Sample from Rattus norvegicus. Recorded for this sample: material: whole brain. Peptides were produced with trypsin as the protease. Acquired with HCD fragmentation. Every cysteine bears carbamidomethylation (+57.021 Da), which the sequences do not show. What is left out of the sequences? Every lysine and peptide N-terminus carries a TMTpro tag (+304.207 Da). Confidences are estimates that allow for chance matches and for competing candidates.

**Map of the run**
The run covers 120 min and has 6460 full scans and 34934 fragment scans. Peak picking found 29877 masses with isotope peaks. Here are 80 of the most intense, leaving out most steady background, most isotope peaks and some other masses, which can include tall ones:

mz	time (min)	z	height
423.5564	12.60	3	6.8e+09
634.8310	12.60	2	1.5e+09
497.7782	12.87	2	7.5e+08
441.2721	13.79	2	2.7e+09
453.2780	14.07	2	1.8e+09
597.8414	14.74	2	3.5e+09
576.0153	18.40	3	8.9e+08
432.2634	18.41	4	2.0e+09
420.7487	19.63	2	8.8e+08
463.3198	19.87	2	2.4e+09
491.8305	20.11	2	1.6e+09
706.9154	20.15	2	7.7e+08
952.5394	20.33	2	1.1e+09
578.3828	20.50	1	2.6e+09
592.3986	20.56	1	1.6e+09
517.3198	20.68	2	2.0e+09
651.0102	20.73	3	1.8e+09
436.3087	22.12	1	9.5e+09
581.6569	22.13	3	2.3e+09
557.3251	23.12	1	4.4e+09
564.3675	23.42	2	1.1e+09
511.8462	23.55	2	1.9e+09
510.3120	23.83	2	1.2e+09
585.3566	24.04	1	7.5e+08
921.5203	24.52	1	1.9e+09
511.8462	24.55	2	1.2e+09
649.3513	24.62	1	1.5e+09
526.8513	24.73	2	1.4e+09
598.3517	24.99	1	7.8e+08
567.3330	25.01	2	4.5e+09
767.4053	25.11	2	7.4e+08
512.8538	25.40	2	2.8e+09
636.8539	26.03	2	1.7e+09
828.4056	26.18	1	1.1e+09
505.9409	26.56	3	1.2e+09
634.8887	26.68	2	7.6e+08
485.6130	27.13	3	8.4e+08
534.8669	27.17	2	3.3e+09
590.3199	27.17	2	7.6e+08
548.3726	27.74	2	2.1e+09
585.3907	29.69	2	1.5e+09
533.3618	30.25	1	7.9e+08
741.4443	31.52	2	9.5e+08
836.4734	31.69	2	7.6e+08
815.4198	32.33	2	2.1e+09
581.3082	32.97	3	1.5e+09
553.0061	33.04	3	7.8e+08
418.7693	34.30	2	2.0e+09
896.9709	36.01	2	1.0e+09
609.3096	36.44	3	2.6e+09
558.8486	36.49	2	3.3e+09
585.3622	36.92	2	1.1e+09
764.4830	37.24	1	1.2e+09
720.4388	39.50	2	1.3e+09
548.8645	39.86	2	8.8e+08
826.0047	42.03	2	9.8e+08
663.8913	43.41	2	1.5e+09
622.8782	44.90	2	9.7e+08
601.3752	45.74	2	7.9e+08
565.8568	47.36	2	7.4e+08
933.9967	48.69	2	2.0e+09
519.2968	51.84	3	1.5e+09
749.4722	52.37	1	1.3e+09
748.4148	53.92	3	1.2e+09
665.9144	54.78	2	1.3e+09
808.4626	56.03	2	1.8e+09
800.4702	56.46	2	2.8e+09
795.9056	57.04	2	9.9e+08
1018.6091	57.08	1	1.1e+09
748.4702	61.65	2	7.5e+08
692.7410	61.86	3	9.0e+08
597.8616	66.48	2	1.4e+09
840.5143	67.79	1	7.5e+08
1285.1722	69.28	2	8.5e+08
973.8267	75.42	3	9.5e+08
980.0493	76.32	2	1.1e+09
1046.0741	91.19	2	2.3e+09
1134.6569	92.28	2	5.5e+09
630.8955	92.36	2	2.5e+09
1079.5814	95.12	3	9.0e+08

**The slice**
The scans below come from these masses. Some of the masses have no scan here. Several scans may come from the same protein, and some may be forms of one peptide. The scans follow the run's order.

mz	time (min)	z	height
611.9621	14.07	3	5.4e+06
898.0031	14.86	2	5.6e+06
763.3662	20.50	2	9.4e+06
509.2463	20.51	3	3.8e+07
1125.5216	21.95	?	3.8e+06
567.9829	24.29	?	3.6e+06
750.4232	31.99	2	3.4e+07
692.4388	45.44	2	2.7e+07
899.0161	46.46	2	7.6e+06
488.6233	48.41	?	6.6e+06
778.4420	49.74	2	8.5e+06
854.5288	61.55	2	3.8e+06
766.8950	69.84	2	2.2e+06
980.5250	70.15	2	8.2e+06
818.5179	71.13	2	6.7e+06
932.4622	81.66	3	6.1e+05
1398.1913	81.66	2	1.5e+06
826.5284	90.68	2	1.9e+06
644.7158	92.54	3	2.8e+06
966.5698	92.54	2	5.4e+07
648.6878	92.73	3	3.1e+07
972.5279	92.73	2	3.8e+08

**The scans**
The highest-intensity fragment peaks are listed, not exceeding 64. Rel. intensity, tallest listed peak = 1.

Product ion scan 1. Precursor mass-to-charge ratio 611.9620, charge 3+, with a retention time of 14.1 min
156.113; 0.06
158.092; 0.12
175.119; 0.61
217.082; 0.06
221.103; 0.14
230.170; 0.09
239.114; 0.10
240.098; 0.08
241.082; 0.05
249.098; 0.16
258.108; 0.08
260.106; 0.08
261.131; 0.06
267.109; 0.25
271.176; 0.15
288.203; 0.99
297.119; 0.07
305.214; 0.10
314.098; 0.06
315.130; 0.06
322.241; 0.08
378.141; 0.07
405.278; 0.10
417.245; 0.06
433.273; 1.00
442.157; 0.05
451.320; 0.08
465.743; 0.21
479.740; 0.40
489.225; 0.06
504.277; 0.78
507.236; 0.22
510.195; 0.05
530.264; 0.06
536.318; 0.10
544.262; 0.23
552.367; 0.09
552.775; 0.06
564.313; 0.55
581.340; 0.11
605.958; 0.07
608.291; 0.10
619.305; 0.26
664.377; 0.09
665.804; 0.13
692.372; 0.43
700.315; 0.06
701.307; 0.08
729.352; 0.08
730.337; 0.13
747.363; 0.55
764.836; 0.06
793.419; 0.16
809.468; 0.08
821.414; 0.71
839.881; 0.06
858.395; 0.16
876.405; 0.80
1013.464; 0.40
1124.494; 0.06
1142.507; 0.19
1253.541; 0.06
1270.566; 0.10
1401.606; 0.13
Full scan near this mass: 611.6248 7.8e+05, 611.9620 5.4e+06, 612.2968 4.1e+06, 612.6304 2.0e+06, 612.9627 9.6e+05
Sequences that fit:
1) QMQEHEQDSELR [confident]
Source protein: Serine/threonine-protein kinase TAO1 (Taok1, O88664)
Identified fragments:
158.092,y(1)-NH3
175.119,y(1)
217.082,internal SE
239.114,internal EH-CO
240.098,internal QE-H2O
249.098,internal EH-H2O
258.108,internal QE
260.106,internal MQ
267.109,internal EH
271.176,y(2)-NH3
288.203,y(2)
305.214,intact tag
405.278,a(1)
417.245,y(3)
433.273,b(1)
479.740,b(5)^2+
504.277,y(4)
507.236,y(8)^2+
510.195,internal HEQD
536.318,a(2)
544.262,b(6)^2+
564.313,b(2)
605.958,parent-H2O^3+
608.291,b(7)^2+
619.305,y(5)
664.377,a(3)
665.804,b(8)^2+
692.372,b(3)
700.315,b(9)-H2O^2+
701.307,y(11)^2+
729.352,y(6)-H2O
730.337,y(6)-NH3
747.363,y(6)
764.836,b(10)-H2O^2+
793.419,a(4)
821.414,b(4)
858.395,y(7)-H2O
876.405,y(7)
1013.464,y(8)
1124.494,y(9)-H2O
1142.507,y(9)
1253.541,y(10)-NH3
1270.566,y(10)
1401.606,y(11)

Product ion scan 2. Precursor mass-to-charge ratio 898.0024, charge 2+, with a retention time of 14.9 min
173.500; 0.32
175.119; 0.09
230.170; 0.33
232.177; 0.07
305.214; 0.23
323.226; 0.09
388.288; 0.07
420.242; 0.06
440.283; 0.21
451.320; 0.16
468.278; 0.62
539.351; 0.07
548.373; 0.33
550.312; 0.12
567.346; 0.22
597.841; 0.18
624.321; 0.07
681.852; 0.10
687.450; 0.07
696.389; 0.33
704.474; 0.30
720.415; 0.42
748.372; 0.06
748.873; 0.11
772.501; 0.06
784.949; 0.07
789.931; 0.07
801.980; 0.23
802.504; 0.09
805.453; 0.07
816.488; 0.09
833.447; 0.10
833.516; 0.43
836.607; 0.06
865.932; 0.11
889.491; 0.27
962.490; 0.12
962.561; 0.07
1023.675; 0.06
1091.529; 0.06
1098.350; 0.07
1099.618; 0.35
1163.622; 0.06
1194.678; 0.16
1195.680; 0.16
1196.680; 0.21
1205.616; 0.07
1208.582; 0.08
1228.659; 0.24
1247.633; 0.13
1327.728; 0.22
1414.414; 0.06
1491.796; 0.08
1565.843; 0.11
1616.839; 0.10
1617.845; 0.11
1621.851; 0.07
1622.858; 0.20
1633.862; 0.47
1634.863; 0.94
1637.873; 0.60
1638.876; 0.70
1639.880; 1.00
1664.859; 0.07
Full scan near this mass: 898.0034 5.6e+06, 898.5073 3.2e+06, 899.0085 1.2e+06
Sequences that fit:
1) YVEHEERPK [confident]
Source protein: Heat shock 70 kDa protein 4L (Hspa4l, F7F2F3)
Identified fragments:
305.214,intact tag
440.283,a(1)
451.320,y(1)
468.278,b(1)
539.351,a(2)
548.373,y(2)
550.312,y(6)^2+
567.346,b(2)
624.321,b(7)^2+
687.450,y(3)-NH3
696.389,b(3)
704.474,y(3)
805.453,a(4)
816.488,y(4)-NH3
833.447,b(4)
833.516,y(4)
889.491,parent-NH3^2+
962.490,b(5)
962.561,y(5)
1091.529,b(6)
1099.618,y(6)
1228.659,y(7)
1247.633,b(7)
1327.728,y(8)

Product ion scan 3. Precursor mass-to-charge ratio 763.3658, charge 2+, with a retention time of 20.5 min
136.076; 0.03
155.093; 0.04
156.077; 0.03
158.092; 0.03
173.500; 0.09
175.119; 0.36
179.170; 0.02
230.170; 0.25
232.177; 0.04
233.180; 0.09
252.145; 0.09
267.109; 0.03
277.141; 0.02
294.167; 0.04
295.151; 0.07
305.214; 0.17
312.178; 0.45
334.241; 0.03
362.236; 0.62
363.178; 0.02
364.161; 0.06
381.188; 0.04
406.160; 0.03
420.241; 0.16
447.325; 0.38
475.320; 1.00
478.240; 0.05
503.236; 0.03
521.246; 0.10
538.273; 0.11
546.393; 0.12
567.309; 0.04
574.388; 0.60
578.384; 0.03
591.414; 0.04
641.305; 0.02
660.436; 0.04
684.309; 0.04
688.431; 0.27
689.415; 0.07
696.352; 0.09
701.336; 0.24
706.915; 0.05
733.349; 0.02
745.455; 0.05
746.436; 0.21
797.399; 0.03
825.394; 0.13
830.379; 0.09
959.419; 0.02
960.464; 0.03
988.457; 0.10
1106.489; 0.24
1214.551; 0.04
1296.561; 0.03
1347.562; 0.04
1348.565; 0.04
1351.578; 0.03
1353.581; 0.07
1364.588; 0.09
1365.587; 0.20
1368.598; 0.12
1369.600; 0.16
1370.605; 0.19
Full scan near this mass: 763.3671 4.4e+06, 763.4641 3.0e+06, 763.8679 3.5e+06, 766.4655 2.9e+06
Sequences that fit:
1) DFEEYPEHR [confident]
Source protein: Exportin-1 (Xpo1, Q80U96)
Identified fragments:
136.076,imm. Y
158.092,y(1)-NH3
175.119,y(1)
294.167,y(2)-H2O
295.151,y(2)-NH3
305.214,intact tag
312.178,y(2)
364.161,internal PEH
406.160,internal FEE
420.241,b(1)
521.246,y(4)-NH3
538.273,y(4)
567.309,b(2)
684.309,y(5)-NH3
696.352,b(3)
701.336,y(5)
797.399,a(4)
825.394,b(4)
830.379,y(6)
959.419,y(7)
960.464,a(5)
988.457,b(5)
1106.489,y(8)
1214.551,b(7)

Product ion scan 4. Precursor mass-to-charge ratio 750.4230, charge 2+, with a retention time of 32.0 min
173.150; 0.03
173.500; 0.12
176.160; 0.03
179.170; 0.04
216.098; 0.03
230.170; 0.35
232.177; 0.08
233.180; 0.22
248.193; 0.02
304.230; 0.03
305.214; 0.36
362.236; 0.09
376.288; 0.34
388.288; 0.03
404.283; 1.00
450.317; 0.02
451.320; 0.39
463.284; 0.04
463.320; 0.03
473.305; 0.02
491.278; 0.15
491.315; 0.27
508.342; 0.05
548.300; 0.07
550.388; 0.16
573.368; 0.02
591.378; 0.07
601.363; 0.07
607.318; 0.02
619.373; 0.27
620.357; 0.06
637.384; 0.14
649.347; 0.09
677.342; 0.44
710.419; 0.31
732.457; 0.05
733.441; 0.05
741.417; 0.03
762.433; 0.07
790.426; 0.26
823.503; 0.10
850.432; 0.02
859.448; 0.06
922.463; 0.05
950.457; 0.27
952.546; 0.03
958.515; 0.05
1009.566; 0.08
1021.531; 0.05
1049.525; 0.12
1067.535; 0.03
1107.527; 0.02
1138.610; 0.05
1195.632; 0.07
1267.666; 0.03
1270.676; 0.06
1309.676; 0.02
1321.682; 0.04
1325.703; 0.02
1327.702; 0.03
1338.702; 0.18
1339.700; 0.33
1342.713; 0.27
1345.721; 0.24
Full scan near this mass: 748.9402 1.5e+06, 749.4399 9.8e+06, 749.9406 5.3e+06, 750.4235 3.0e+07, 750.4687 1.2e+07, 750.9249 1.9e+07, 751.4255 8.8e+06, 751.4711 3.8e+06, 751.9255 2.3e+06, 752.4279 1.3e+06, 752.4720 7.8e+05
Sequences that fit:
1) GEGEICVK [confident]
Source protein: Long-chain-fatty-acid--CoA ligase 6 (Acsl6, P33124)
Identified fragments:
305.214,intact tag
362.236,b(1)
451.320,y(1)
463.284,a(2)
491.278,b(2)
548.300,b(3)
550.388,y(2)
649.347,a(4)
677.342,b(4)
710.419,y(3)
741.417,parent-H2O^2+
762.433,a(5)
790.426,b(5)
823.503,y(4)
922.463,a(6)
950.457,b(6)
952.546,y(5)
1009.566,y(6)
1021.531,a(7)
1049.525,b(7)
1138.610,y(7)

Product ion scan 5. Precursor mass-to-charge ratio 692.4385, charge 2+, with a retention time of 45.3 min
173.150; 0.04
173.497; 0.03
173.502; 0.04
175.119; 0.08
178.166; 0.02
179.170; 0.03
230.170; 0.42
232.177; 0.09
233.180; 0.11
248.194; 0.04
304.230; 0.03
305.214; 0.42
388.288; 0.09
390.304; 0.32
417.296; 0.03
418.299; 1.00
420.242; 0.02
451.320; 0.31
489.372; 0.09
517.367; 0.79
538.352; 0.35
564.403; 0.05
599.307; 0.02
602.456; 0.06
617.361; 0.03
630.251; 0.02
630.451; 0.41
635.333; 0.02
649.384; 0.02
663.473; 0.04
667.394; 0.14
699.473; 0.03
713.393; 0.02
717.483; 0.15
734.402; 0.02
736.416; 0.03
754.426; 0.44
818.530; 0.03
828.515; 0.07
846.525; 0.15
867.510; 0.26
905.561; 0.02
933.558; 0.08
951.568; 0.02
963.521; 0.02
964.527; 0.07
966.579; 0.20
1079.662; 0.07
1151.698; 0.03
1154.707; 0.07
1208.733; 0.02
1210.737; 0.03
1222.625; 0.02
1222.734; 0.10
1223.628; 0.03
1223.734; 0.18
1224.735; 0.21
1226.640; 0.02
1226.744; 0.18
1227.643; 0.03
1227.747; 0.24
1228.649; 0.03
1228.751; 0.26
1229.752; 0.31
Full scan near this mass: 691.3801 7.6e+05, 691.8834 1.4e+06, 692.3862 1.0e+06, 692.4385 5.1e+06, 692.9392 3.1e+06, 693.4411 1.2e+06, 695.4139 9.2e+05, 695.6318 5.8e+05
Sequences that fit:
1) LVISESK [confident]
Source protein: Outer kinetochore KNL1 complex subunit ZWINT (Zwint, Q8VIL3)
Identified fragments:
305.214,intact tag
390.304,a(1)
418.299,b(1)
451.320,y(1)
489.372,a(2)
517.367,b(2)
538.352,y(2)
602.456,a(3)
630.451,b(3)
649.384,y(3)-H2O
667.394,y(3)
699.473,b(4)-H2O
717.483,b(4)
736.416,y(4)-H2O
754.426,y(4)
818.530,a(5)
828.515,b(5)-H2O
846.525,b(5)
867.510,y(5)
905.561,a(6)
933.558,b(6)
966.579,y(6)

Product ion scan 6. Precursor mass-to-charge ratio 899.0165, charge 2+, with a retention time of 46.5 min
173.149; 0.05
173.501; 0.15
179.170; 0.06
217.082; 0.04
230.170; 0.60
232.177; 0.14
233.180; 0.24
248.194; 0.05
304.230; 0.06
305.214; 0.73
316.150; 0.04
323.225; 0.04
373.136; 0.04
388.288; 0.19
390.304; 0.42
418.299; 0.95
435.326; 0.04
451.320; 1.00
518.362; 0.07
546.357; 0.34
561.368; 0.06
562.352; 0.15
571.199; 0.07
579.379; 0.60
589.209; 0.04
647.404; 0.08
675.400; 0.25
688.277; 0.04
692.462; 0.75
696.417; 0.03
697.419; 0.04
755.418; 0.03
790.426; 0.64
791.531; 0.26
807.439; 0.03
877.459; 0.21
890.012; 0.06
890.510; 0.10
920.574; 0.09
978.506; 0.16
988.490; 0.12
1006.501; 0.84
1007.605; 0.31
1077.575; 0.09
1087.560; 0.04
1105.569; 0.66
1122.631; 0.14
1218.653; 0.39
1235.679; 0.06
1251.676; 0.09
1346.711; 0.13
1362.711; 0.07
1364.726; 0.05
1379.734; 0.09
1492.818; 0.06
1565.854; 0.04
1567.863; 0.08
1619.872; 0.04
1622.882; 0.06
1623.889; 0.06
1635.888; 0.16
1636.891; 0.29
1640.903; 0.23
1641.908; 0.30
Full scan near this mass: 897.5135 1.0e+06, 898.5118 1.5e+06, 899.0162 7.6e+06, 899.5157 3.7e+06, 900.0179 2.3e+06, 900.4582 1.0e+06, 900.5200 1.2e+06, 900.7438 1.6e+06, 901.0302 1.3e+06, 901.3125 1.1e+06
Sequences that fit:
1) LQEDSEVLQK [confident]
Source protein: Queuine tRNA-ribosyltransferase accessory subunit 2 (Qtrt2, A0A1W2Q6P4)
Identified fragments:
217.082,internal SE
305.214,intact tag
316.150,internal SEV
373.136,internal QED
390.304,a(1)
418.299,b(1)
451.320,y(1)
518.362,a(2)
546.357,b(2)
561.368,y(2)-H2O
562.352,y(2)-NH3
579.379,y(2)
647.404,a(3)
675.400,b(3)
692.462,y(3)
790.426,b(4)
791.531,y(4)
877.459,b(5)
890.012,parent-H2O^2+
890.510,parent-NH3^2+
920.574,y(5)
978.506,a(6)
988.490,b(6)-H2O
1006.501,b(6)
1007.605,y(6)
1077.575,a(7)
1087.560,b(7)-H2O
1105.569,b(7)
1122.631,y(7)
1218.653,b(8)
1251.676,y(8)
1346.711,b(9)
1362.711,y(9)-NH3
1379.734,y(9)

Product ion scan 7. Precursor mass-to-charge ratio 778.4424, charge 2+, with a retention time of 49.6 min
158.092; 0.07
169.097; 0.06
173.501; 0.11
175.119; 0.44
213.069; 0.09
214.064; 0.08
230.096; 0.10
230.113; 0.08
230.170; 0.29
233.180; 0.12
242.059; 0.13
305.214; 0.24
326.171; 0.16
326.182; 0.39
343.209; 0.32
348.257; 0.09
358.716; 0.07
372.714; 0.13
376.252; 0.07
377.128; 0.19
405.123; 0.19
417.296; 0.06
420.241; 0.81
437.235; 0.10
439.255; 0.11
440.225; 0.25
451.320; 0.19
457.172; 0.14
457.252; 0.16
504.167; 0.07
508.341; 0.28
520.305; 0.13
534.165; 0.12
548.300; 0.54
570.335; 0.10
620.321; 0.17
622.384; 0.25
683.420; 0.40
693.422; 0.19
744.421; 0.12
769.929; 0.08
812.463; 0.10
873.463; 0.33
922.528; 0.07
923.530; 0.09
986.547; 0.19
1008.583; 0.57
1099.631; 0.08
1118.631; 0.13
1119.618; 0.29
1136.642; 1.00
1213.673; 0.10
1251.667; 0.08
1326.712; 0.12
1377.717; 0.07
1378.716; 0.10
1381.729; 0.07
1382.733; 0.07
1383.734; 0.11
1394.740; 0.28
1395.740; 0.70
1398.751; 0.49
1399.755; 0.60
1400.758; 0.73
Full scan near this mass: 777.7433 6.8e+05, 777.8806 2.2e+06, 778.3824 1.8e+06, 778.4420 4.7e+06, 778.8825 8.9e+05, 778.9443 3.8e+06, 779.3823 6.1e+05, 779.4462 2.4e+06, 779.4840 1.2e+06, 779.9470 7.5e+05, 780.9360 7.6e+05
Sequences that fit:
1) DQPVELLNPAR [confident]
Source protein: Histone deacetylase 4 (Hdac4, Q99P99)
Identified fragments:
158.092,y(1)-NH3
169.097,internal PA
175.119,y(1)
305.214,intact tag
326.171,internal PVE
326.182,y(3)-NH3
343.209,y(3)
420.241,b(1)
439.255,internal PVEL
440.225,y(4)-NH3
457.252,y(4)
520.305,a(2)
548.300,b(2)
570.335,y(5)
683.420,y(6)
744.421,b(4)
769.929,parent-NH3^2+
812.463,y(7)
873.463,b(5)
986.547,b(6)
1008.583,y(9)
1099.631,b(7)
1118.631,y(10)-H2O
1119.618,y(10)-NH3
1136.642,y(10)
1213.673,b(8)

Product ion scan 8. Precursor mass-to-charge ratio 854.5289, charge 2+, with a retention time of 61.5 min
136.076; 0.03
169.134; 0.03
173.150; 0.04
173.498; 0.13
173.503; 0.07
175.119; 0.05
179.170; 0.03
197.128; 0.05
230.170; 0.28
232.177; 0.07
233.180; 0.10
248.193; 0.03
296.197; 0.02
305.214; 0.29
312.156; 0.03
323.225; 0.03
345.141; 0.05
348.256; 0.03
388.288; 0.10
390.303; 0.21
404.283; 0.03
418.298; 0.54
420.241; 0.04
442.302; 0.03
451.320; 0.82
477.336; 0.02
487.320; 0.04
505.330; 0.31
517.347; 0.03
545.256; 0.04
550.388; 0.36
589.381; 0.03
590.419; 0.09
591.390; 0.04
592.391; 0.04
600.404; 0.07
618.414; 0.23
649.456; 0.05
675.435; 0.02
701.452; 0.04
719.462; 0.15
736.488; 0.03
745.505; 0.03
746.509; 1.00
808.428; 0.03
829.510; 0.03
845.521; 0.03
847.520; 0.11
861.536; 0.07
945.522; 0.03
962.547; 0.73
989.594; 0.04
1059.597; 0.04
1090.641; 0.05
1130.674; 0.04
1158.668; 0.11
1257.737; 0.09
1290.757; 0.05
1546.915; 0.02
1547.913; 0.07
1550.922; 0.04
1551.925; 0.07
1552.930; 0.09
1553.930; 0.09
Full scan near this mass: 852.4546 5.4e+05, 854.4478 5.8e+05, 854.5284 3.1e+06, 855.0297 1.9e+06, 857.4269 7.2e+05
Sequences that fit:
1) LSLTQDPVVK [confident]
Source protein: Heat shock 70 kDa protein 4L (Hspa4l, F7F2F3)
Identified fragments:
169.134,internal PV-CO
197.128,internal PV
296.197,internal PVV
305.214,intact tag
312.156,internal DPV
345.141,internal TQD
390.303,a(1)
418.298,b(1)
451.320,y(1)
477.336,a(2)
487.320,b(2)-H2O
505.330,b(2)
550.388,y(2)
590.419,a(3)
600.404,b(3)-H2O
618.414,b(3)
649.456,y(3)
701.452,b(4)-H2O
719.462,b(4)
746.509,y(4)
829.510,b(5)-H2O
845.521,parent-H2O^2+
847.520,b(5)
861.536,y(5)
945.522,b(6)-NH3
962.547,b(6)
989.594,y(6)
1059.597,b(7)
1090.641,y(7)
1130.674,a(8)
1158.668,b(8)
1257.737,b(9)
1290.757,y(9)

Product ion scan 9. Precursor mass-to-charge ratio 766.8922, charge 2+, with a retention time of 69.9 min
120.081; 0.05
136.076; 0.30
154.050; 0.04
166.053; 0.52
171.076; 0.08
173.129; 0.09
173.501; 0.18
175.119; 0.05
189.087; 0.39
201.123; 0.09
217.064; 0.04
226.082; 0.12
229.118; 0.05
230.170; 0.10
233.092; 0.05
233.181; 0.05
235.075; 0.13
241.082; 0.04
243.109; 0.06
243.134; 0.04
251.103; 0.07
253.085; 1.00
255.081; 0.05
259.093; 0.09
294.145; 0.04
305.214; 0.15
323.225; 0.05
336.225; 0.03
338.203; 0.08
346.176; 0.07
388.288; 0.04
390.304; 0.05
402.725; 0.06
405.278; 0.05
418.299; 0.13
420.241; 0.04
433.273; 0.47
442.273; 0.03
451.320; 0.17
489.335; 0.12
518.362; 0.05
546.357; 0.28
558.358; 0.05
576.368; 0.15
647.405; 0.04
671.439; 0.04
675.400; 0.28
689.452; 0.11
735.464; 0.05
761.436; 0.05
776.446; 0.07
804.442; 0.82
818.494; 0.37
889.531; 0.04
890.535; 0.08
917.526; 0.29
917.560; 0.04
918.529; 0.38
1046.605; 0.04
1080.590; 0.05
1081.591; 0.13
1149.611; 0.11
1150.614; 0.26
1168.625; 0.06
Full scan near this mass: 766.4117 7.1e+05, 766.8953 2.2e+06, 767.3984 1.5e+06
Sequences that fit:
1) QIEELYSISM(ox) [confident]
Source protein: Long-chain-fatty-acid--CoA ligase 6 (Acsl6, P33124)
Identified fragments:
136.076,imm. Y
166.053,y(1)
173.129,internal SI-CO
189.087,y(2)-CH4SO
201.123,internal SI
233.092,internal YS-H2O
235.075,y(2)-H2O
241.082,internal EE-H2O
243.134,internal IE
251.103,internal YS
253.085,y(2)
259.093,internal EE
305.214,intact tag
405.278,a(1)
433.273,b(1)
518.362,a(2)
546.357,b(2)
647.405,a(3)
675.400,b(3)
776.446,a(4)
804.442,b(4)
889.531,a(5)
917.526,b(5)
1080.590,b(6)
1149.611,b(7)-H2O

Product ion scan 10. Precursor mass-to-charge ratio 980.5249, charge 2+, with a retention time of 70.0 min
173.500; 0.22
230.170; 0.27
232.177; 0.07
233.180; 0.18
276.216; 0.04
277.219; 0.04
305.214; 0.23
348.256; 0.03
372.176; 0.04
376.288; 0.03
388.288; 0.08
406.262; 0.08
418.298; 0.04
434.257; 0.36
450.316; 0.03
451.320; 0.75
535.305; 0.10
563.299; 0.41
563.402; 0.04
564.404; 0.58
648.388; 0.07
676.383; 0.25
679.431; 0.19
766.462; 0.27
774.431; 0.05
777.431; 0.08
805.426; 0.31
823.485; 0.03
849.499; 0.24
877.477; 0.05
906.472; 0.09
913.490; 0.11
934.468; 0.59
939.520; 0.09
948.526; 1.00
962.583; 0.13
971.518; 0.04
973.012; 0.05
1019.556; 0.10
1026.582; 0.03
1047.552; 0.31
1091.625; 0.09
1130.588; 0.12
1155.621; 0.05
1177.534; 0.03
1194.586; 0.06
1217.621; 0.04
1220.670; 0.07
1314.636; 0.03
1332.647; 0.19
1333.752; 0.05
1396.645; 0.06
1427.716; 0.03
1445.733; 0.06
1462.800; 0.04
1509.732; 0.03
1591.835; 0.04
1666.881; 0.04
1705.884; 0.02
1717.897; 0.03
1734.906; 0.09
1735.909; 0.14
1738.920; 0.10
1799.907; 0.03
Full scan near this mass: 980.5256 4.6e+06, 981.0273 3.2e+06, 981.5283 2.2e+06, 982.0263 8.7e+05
Sequences that fit:
1) EELEELM(ox)SDIK [confident]
Source protein: Syntaxin-1A (Stx1a, P32851)
Identified fragments:
305.214,intact tag
372.176,internal ELE
406.262,a(1)
434.257,b(1)
451.320,y(1)
535.305,a(2)
563.299,b(2)
564.404,y(2)
648.388,a(3)
676.383,b(3)
679.431,y(3)
766.462,y(4)
777.431,a(4)
805.426,b(4)
849.499,y(5)-CH4SO
906.472,a(5)
913.490,y(5)
934.468,b(5)
948.526,parent-CH4SO^2+
962.583,y(6)-CH4SO
971.518,parent-H2O^2+
1019.556,a(6)
1026.582,y(6)
1047.552,b(6)
1091.625,y(7)-CH4SO
1130.588,b(7)-CH4SO
1155.621,y(7)
1194.586,b(7)
1217.621,b(8)-CH4SO
1220.670,y(8)-CH4SO
1332.647,b(9)-CH4SO
1333.752,y(9)-CH4SO
1396.645,b(9)
1445.733,b(10)-CH4SO
1462.800,y(10)-CH4SO
1509.732,b(10)

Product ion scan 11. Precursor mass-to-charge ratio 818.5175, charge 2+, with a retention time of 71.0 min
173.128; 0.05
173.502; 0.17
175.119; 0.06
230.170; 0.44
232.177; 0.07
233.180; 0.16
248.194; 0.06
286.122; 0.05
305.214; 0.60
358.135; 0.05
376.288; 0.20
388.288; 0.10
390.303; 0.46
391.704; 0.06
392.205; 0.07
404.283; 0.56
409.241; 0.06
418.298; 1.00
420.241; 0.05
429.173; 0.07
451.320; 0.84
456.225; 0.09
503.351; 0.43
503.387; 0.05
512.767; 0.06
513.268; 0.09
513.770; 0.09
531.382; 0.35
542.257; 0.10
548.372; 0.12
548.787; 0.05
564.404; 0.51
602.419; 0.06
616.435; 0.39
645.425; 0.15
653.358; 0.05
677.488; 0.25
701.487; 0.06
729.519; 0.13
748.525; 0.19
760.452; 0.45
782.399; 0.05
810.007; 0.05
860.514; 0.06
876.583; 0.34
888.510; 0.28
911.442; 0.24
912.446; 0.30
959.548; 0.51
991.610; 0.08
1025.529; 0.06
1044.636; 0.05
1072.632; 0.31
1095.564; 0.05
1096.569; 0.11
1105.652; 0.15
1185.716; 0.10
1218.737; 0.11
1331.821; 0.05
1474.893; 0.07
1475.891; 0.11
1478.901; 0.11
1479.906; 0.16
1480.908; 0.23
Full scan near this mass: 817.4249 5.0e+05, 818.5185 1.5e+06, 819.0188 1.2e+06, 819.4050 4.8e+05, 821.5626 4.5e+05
Sequences that fit:
1) IINDGAAILK [confident]
Source protein: Serine/threonine-protein phosphatase (Ppp3cc, E2CWF0)
Identified fragments:
305.214,intact tag
358.135,internal NDGA
390.303,a(1)
418.298,b(1)
451.320,y(1)
503.387,a(2)
531.382,b(2)
564.404,y(2)
645.425,b(3)
677.488,y(3)
748.525,y(4)
760.452,b(4)
810.007,parent-NH3^2+
860.514,a(6)
876.583,y(6)
888.510,b(6)
959.548,b(7)
991.610,y(7)
1044.636,a(8)
1072.632,b(8)
1105.652,y(8)
1185.716,b(9)
1218.737,y(9)

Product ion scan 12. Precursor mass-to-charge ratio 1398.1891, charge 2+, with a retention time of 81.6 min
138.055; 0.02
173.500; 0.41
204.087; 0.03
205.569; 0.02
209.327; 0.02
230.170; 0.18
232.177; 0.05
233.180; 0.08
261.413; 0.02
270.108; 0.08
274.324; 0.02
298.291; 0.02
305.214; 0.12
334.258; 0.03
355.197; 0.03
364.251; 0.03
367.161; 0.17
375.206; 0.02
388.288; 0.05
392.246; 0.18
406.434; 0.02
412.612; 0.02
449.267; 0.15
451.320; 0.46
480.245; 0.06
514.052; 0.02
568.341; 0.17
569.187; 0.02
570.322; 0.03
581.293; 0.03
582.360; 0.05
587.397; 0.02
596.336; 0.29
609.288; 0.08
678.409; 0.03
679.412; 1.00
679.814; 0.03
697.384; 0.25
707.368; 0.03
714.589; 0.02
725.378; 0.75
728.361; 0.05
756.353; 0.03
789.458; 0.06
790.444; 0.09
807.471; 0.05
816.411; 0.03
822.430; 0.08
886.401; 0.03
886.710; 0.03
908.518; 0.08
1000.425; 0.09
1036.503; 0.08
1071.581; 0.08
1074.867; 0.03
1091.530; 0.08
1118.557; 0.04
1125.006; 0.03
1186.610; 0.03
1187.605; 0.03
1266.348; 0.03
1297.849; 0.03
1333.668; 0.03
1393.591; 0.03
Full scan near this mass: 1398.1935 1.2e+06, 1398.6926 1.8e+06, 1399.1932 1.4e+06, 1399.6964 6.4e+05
Sequences that fit:
1) SGFEPPGDIEFEDYTQPMK [confident]
Source protein: Formin-binding protein 1 (Fnbp1, Q8R511)
Identified fragments:
270.108,internal PGD
305.214,intact tag
364.251,a(1)
367.161,internal PPGD
392.246,b(1)
449.267,b(2)
451.320,y(1)
480.245,internal PPGDI
568.341,a(3)
582.360,y(2)
596.336,b(3)
609.288,internal PPGDIE
679.412,y(3)
697.384,a(4)
707.368,b(4)-H2O
725.378,b(4)
789.458,y(4)-H2O
790.444,y(4)-NH3
807.471,y(4)
822.430,b(5)
908.518,y(5)
1071.581,y(6)
1091.530,b(8)
1186.610,y(7)
1187.605,y(7) isotope
1333.668,b(10)

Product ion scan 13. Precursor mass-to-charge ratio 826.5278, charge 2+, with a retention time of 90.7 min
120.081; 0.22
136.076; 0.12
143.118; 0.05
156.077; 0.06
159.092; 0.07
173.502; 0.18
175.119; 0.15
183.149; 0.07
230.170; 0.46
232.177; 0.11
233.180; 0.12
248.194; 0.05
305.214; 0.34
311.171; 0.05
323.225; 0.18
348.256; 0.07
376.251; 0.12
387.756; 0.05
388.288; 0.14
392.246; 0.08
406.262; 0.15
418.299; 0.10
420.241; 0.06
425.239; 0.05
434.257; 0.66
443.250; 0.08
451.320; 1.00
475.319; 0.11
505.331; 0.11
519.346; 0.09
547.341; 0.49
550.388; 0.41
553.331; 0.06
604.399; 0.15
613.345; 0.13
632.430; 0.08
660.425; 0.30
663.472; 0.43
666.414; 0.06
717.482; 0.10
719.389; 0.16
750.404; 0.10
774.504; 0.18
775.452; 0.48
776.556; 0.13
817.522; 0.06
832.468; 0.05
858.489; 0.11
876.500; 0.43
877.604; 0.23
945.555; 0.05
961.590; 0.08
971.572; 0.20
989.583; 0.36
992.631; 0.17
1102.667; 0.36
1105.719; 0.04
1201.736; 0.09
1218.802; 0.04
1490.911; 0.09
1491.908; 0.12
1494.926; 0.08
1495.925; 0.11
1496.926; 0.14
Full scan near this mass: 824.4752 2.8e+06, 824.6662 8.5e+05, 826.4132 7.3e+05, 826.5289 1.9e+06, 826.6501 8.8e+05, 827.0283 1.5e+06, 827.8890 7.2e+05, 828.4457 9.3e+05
Sequences that fit:
1) ELIDTILVK [confident]
Source protein: RING-type E3 ubiquitin transferase (Birc2, A0A9K3Y7W9)
Identified fragments:
305.214,intact tag
406.262,a(1)
434.257,b(1)
443.250,internal LIDT
451.320,y(1)
519.346,a(2)
547.341,b(2)
550.388,y(2)
632.430,a(3)
660.425,b(3)
663.472,y(3)
775.452,b(4)
776.556,y(4)
817.522,parent-H2O^2+
858.489,b(5)-H2O
876.500,b(5)
877.604,y(5)
961.590,a(6)
971.572,b(6)-H2O
989.583,b(6)
992.631,y(6)
1102.667,b(7)
1105.719,y(7)
1201.736,b(8)
1218.802,y(8)

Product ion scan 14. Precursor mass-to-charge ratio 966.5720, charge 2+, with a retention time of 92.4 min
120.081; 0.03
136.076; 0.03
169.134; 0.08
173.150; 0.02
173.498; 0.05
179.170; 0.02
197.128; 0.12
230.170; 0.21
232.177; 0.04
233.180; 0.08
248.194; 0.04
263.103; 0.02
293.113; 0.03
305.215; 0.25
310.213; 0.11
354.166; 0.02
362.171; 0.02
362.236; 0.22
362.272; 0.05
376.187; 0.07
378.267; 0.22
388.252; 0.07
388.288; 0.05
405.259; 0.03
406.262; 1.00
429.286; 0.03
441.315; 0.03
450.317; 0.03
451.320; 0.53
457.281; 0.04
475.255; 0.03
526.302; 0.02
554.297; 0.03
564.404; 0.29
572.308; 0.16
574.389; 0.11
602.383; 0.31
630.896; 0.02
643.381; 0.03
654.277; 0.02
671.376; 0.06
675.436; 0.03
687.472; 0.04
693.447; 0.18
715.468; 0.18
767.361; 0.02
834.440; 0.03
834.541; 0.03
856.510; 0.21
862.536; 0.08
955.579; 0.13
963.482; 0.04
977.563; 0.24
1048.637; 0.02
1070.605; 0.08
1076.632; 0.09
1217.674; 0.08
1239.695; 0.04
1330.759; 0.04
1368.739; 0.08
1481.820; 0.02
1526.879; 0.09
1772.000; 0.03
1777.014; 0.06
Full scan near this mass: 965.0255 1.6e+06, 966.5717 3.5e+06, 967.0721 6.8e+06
Sequences that fit:
1) TPVLFDVYEIK [confident]
Source protein: Annexin (Anxa11, F7FLB7)
Identified fragments:
120.081,imm. F
136.076,imm. Y
169.134,internal PV-CO
197.128,internal PV
263.103,internal FD
293.113,internal YE
305.215,intact tag
310.213,internal PVL
362.171,internal FDV
376.187,internal LFD
378.267,a(1)
406.262,b(1)
451.320,y(1)
457.281,internal PVLF
475.255,internal VLFD
564.404,y(2)
572.308,internal PVLFD
574.389,a(3)
602.383,b(3)
671.376,internal PVLFDV
675.436,y(3)-H2O
687.472,a(4)
693.447,y(3)
715.468,b(4)
834.541,a(5)
856.510,y(4)
862.536,b(5)
955.579,y(5)
977.563,b(6)
1048.637,a(7)
1070.605,y(6)
1076.632,b(7)
1217.674,y(7)
1239.695,b(8)
1330.759,y(8)
1368.739,b(9)
1481.820,b(10)
1526.879,y(10)

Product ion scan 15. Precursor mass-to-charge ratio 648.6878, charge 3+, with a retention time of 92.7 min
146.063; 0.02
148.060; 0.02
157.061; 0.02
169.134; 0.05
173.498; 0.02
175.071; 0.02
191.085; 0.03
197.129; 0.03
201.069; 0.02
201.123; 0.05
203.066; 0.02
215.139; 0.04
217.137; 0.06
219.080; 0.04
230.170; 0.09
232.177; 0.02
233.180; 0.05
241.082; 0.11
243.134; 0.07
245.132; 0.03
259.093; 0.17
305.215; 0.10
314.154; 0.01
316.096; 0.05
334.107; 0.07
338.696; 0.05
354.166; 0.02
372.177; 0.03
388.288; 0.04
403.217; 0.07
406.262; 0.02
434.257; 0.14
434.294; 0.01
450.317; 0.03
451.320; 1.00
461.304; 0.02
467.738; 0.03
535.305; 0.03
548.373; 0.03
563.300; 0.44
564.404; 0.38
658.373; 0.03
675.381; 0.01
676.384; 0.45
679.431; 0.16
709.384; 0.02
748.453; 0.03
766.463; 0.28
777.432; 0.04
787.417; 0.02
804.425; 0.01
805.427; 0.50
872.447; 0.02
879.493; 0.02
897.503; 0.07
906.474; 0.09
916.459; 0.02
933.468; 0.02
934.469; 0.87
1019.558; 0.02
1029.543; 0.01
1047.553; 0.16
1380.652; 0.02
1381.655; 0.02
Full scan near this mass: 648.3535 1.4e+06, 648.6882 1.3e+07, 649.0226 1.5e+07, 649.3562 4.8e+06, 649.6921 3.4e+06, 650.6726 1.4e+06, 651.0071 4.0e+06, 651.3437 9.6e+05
Compared with scan 10, this peptide measures about 15.99 Da lighter. Shared peaks include that scan's b(3), b(4), b(5), b(6), y(1), y(2), y(3) and y(4). Shifted by that mass: that scan's b(9) to 1380.652, y(5) to 897.503.
Sequences that fit:
1) EELEELMSDIK [confident]
Source protein: Syntaxin-1A (Stx1a, P32851)
Identified fragments:
175.071,internal SD-CO
191.085,internal MS-CO
201.069,internal MS-H2O
203.066,internal SD
215.139,internal EL-CO
217.137,internal LM-CO
219.080,internal MS
241.082,internal EE-H2O
243.134,internal EL
245.132,internal LM
259.093,internal EE
305.215,intact tag
316.096,internal MSD-H2O
334.107,internal MSD
354.166,internal ELE-H2O
372.177,internal ELE
406.262,a(1)
434.257,b(1)
434.294,y(1)-NH3
451.320,y(1)
535.305,a(2)
563.300,b(2)
564.404,y(2)
658.373,b(3)-H2O
676.384,b(3)
679.431,y(3)
748.453,y(4)-H2O
766.463,y(4)
777.432,a(4)
787.417,b(4)-H2O
805.427,b(4)
879.493,y(5)-H2O
897.503,y(5)
906.474,a(5)
916.459,b(5)-H2O
934.469,b(5)
1019.558,a(6)
1029.543,b(6)-H2O
1047.553,b(6)
1380.652,b(9)
1381.655,b(9) isotope

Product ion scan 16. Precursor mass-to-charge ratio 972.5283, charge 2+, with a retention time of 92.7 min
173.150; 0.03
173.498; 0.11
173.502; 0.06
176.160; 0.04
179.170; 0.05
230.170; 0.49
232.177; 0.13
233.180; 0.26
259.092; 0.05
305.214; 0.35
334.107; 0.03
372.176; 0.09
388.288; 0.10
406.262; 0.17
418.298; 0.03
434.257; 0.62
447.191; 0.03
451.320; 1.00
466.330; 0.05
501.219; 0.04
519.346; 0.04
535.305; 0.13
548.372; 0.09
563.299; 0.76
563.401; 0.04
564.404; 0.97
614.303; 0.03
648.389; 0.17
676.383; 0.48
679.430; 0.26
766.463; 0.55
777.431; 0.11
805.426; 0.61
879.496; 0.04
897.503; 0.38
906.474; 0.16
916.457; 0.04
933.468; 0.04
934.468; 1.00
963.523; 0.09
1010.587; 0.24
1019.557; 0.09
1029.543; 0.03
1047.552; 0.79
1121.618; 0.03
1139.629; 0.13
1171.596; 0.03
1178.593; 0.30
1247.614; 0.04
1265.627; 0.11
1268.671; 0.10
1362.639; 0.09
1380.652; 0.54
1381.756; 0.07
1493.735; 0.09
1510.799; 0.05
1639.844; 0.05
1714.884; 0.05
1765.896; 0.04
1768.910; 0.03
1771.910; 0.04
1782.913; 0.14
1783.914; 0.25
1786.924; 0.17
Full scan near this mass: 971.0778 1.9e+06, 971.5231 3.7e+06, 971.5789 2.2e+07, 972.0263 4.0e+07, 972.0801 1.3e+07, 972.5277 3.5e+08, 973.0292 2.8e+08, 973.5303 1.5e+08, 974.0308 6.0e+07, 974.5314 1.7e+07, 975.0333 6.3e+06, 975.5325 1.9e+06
Same neutral mass as scan 15, at another charge and at about the same time. Recurring here: that scan's b(5), b(6), b(9), y(1), y(2), y(3), y(4) and y(5).
Sequences that fit:
1) EELEELMSDIK [confident]
Source protein: Syntaxin-1A (Stx1a, P32851)
Identified fragments:
259.092,internal EE
305.214,intact tag
334.107,internal MSD
372.176,internal ELE
406.262,a(1)
434.257,b(1)
447.191,internal LMSD
451.320,y(1)
501.219,internal ELEE
535.305,a(2)
563.299,b(2)
564.404,y(2)
648.389,a(3)
676.383,b(3)
679.430,y(3)
766.463,y(4)
777.431,a(4)
805.426,b(4)
879.496,y(5)-H2O
897.503,y(5)
906.474,a(5)
916.457,b(5)-H2O
934.468,b(5)
963.523,parent-H2O^2+
1010.587,y(6)
1019.557,a(6)
1029.543,b(6)-H2O
1047.552,b(6)
1121.618,y(7)-H2O
1139.629,y(7)
1178.593,b(7)
1247.614,b(8)-H2O
1265.627,b(8)
1268.671,y(8)
1362.639,b(9)-H2O
1380.652,b(9)
1381.756,y(9)
1493.735,b(10)
1510.799,y(10)

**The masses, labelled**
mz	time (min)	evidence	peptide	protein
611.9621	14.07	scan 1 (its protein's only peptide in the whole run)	QMQEHEQDSELR	Taok1 (rests on one peptide)
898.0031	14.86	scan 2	YVEHEERPK	Hspa4l
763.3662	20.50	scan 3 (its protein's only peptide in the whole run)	DFEEYPEHR	Xpo1 (rests on one peptide)
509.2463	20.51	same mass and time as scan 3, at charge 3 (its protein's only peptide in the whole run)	DFEEYPEHR	Xpo1 (rests on one peptide)
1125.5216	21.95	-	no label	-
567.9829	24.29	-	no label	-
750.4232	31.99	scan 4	GEGEICVK	Acsl6
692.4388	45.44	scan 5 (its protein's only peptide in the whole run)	LVISESK	Zwint (rests on one peptide)
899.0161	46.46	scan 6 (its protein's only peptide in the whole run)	LQEDSEVLQK	Qtrt2 (rests on one peptide)
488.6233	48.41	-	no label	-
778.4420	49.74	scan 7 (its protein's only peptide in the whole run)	DQPVELLNPAR	Hdac4 (rests on one peptide)
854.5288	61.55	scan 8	LSLTQDPVVK	Hspa4l
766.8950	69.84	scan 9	QIEELYSISM(ox)	Acsl6
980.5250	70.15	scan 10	EELEELM(ox)SDIK	Stx1a
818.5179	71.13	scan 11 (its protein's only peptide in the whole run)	IINDGAAILK	Ppp3cc (rests on one peptide)
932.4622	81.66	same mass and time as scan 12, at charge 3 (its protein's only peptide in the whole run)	SGFEPPGDIEFEDYTQPMK	Fnbp1 (rests on one peptide)
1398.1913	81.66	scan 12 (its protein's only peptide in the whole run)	SGFEPPGDIEFEDYTQPMK	Fnbp1 (rests on one peptide)
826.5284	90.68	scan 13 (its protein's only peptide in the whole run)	ELIDTILVK	Birc2 (rests on one peptide)
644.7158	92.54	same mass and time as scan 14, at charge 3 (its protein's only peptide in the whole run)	TPVLFDVYEIK	Anxa11 (rests on one peptide)
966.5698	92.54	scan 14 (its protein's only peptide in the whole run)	TPVLFDVYEIK	Anxa11 (rests on one peptide)
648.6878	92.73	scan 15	EELEELMSDIK	Stx1a
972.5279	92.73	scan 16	EELEELMSDIK	Stx1a

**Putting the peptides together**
- Scans 2 and 8: 2 peptides of Heat shock 70 kDa protein 4L (Hspa4l, F7F2F3). These scans cover residues 871-879 and 937-946 of its 1017 residues.
- Scans 4 and 9: 2 peptides of Long-chain-fatty-acid--CoA ligase 6 (Acsl6, P33124). These scans cover residues 504-511 and 688-697 of its 697 residues.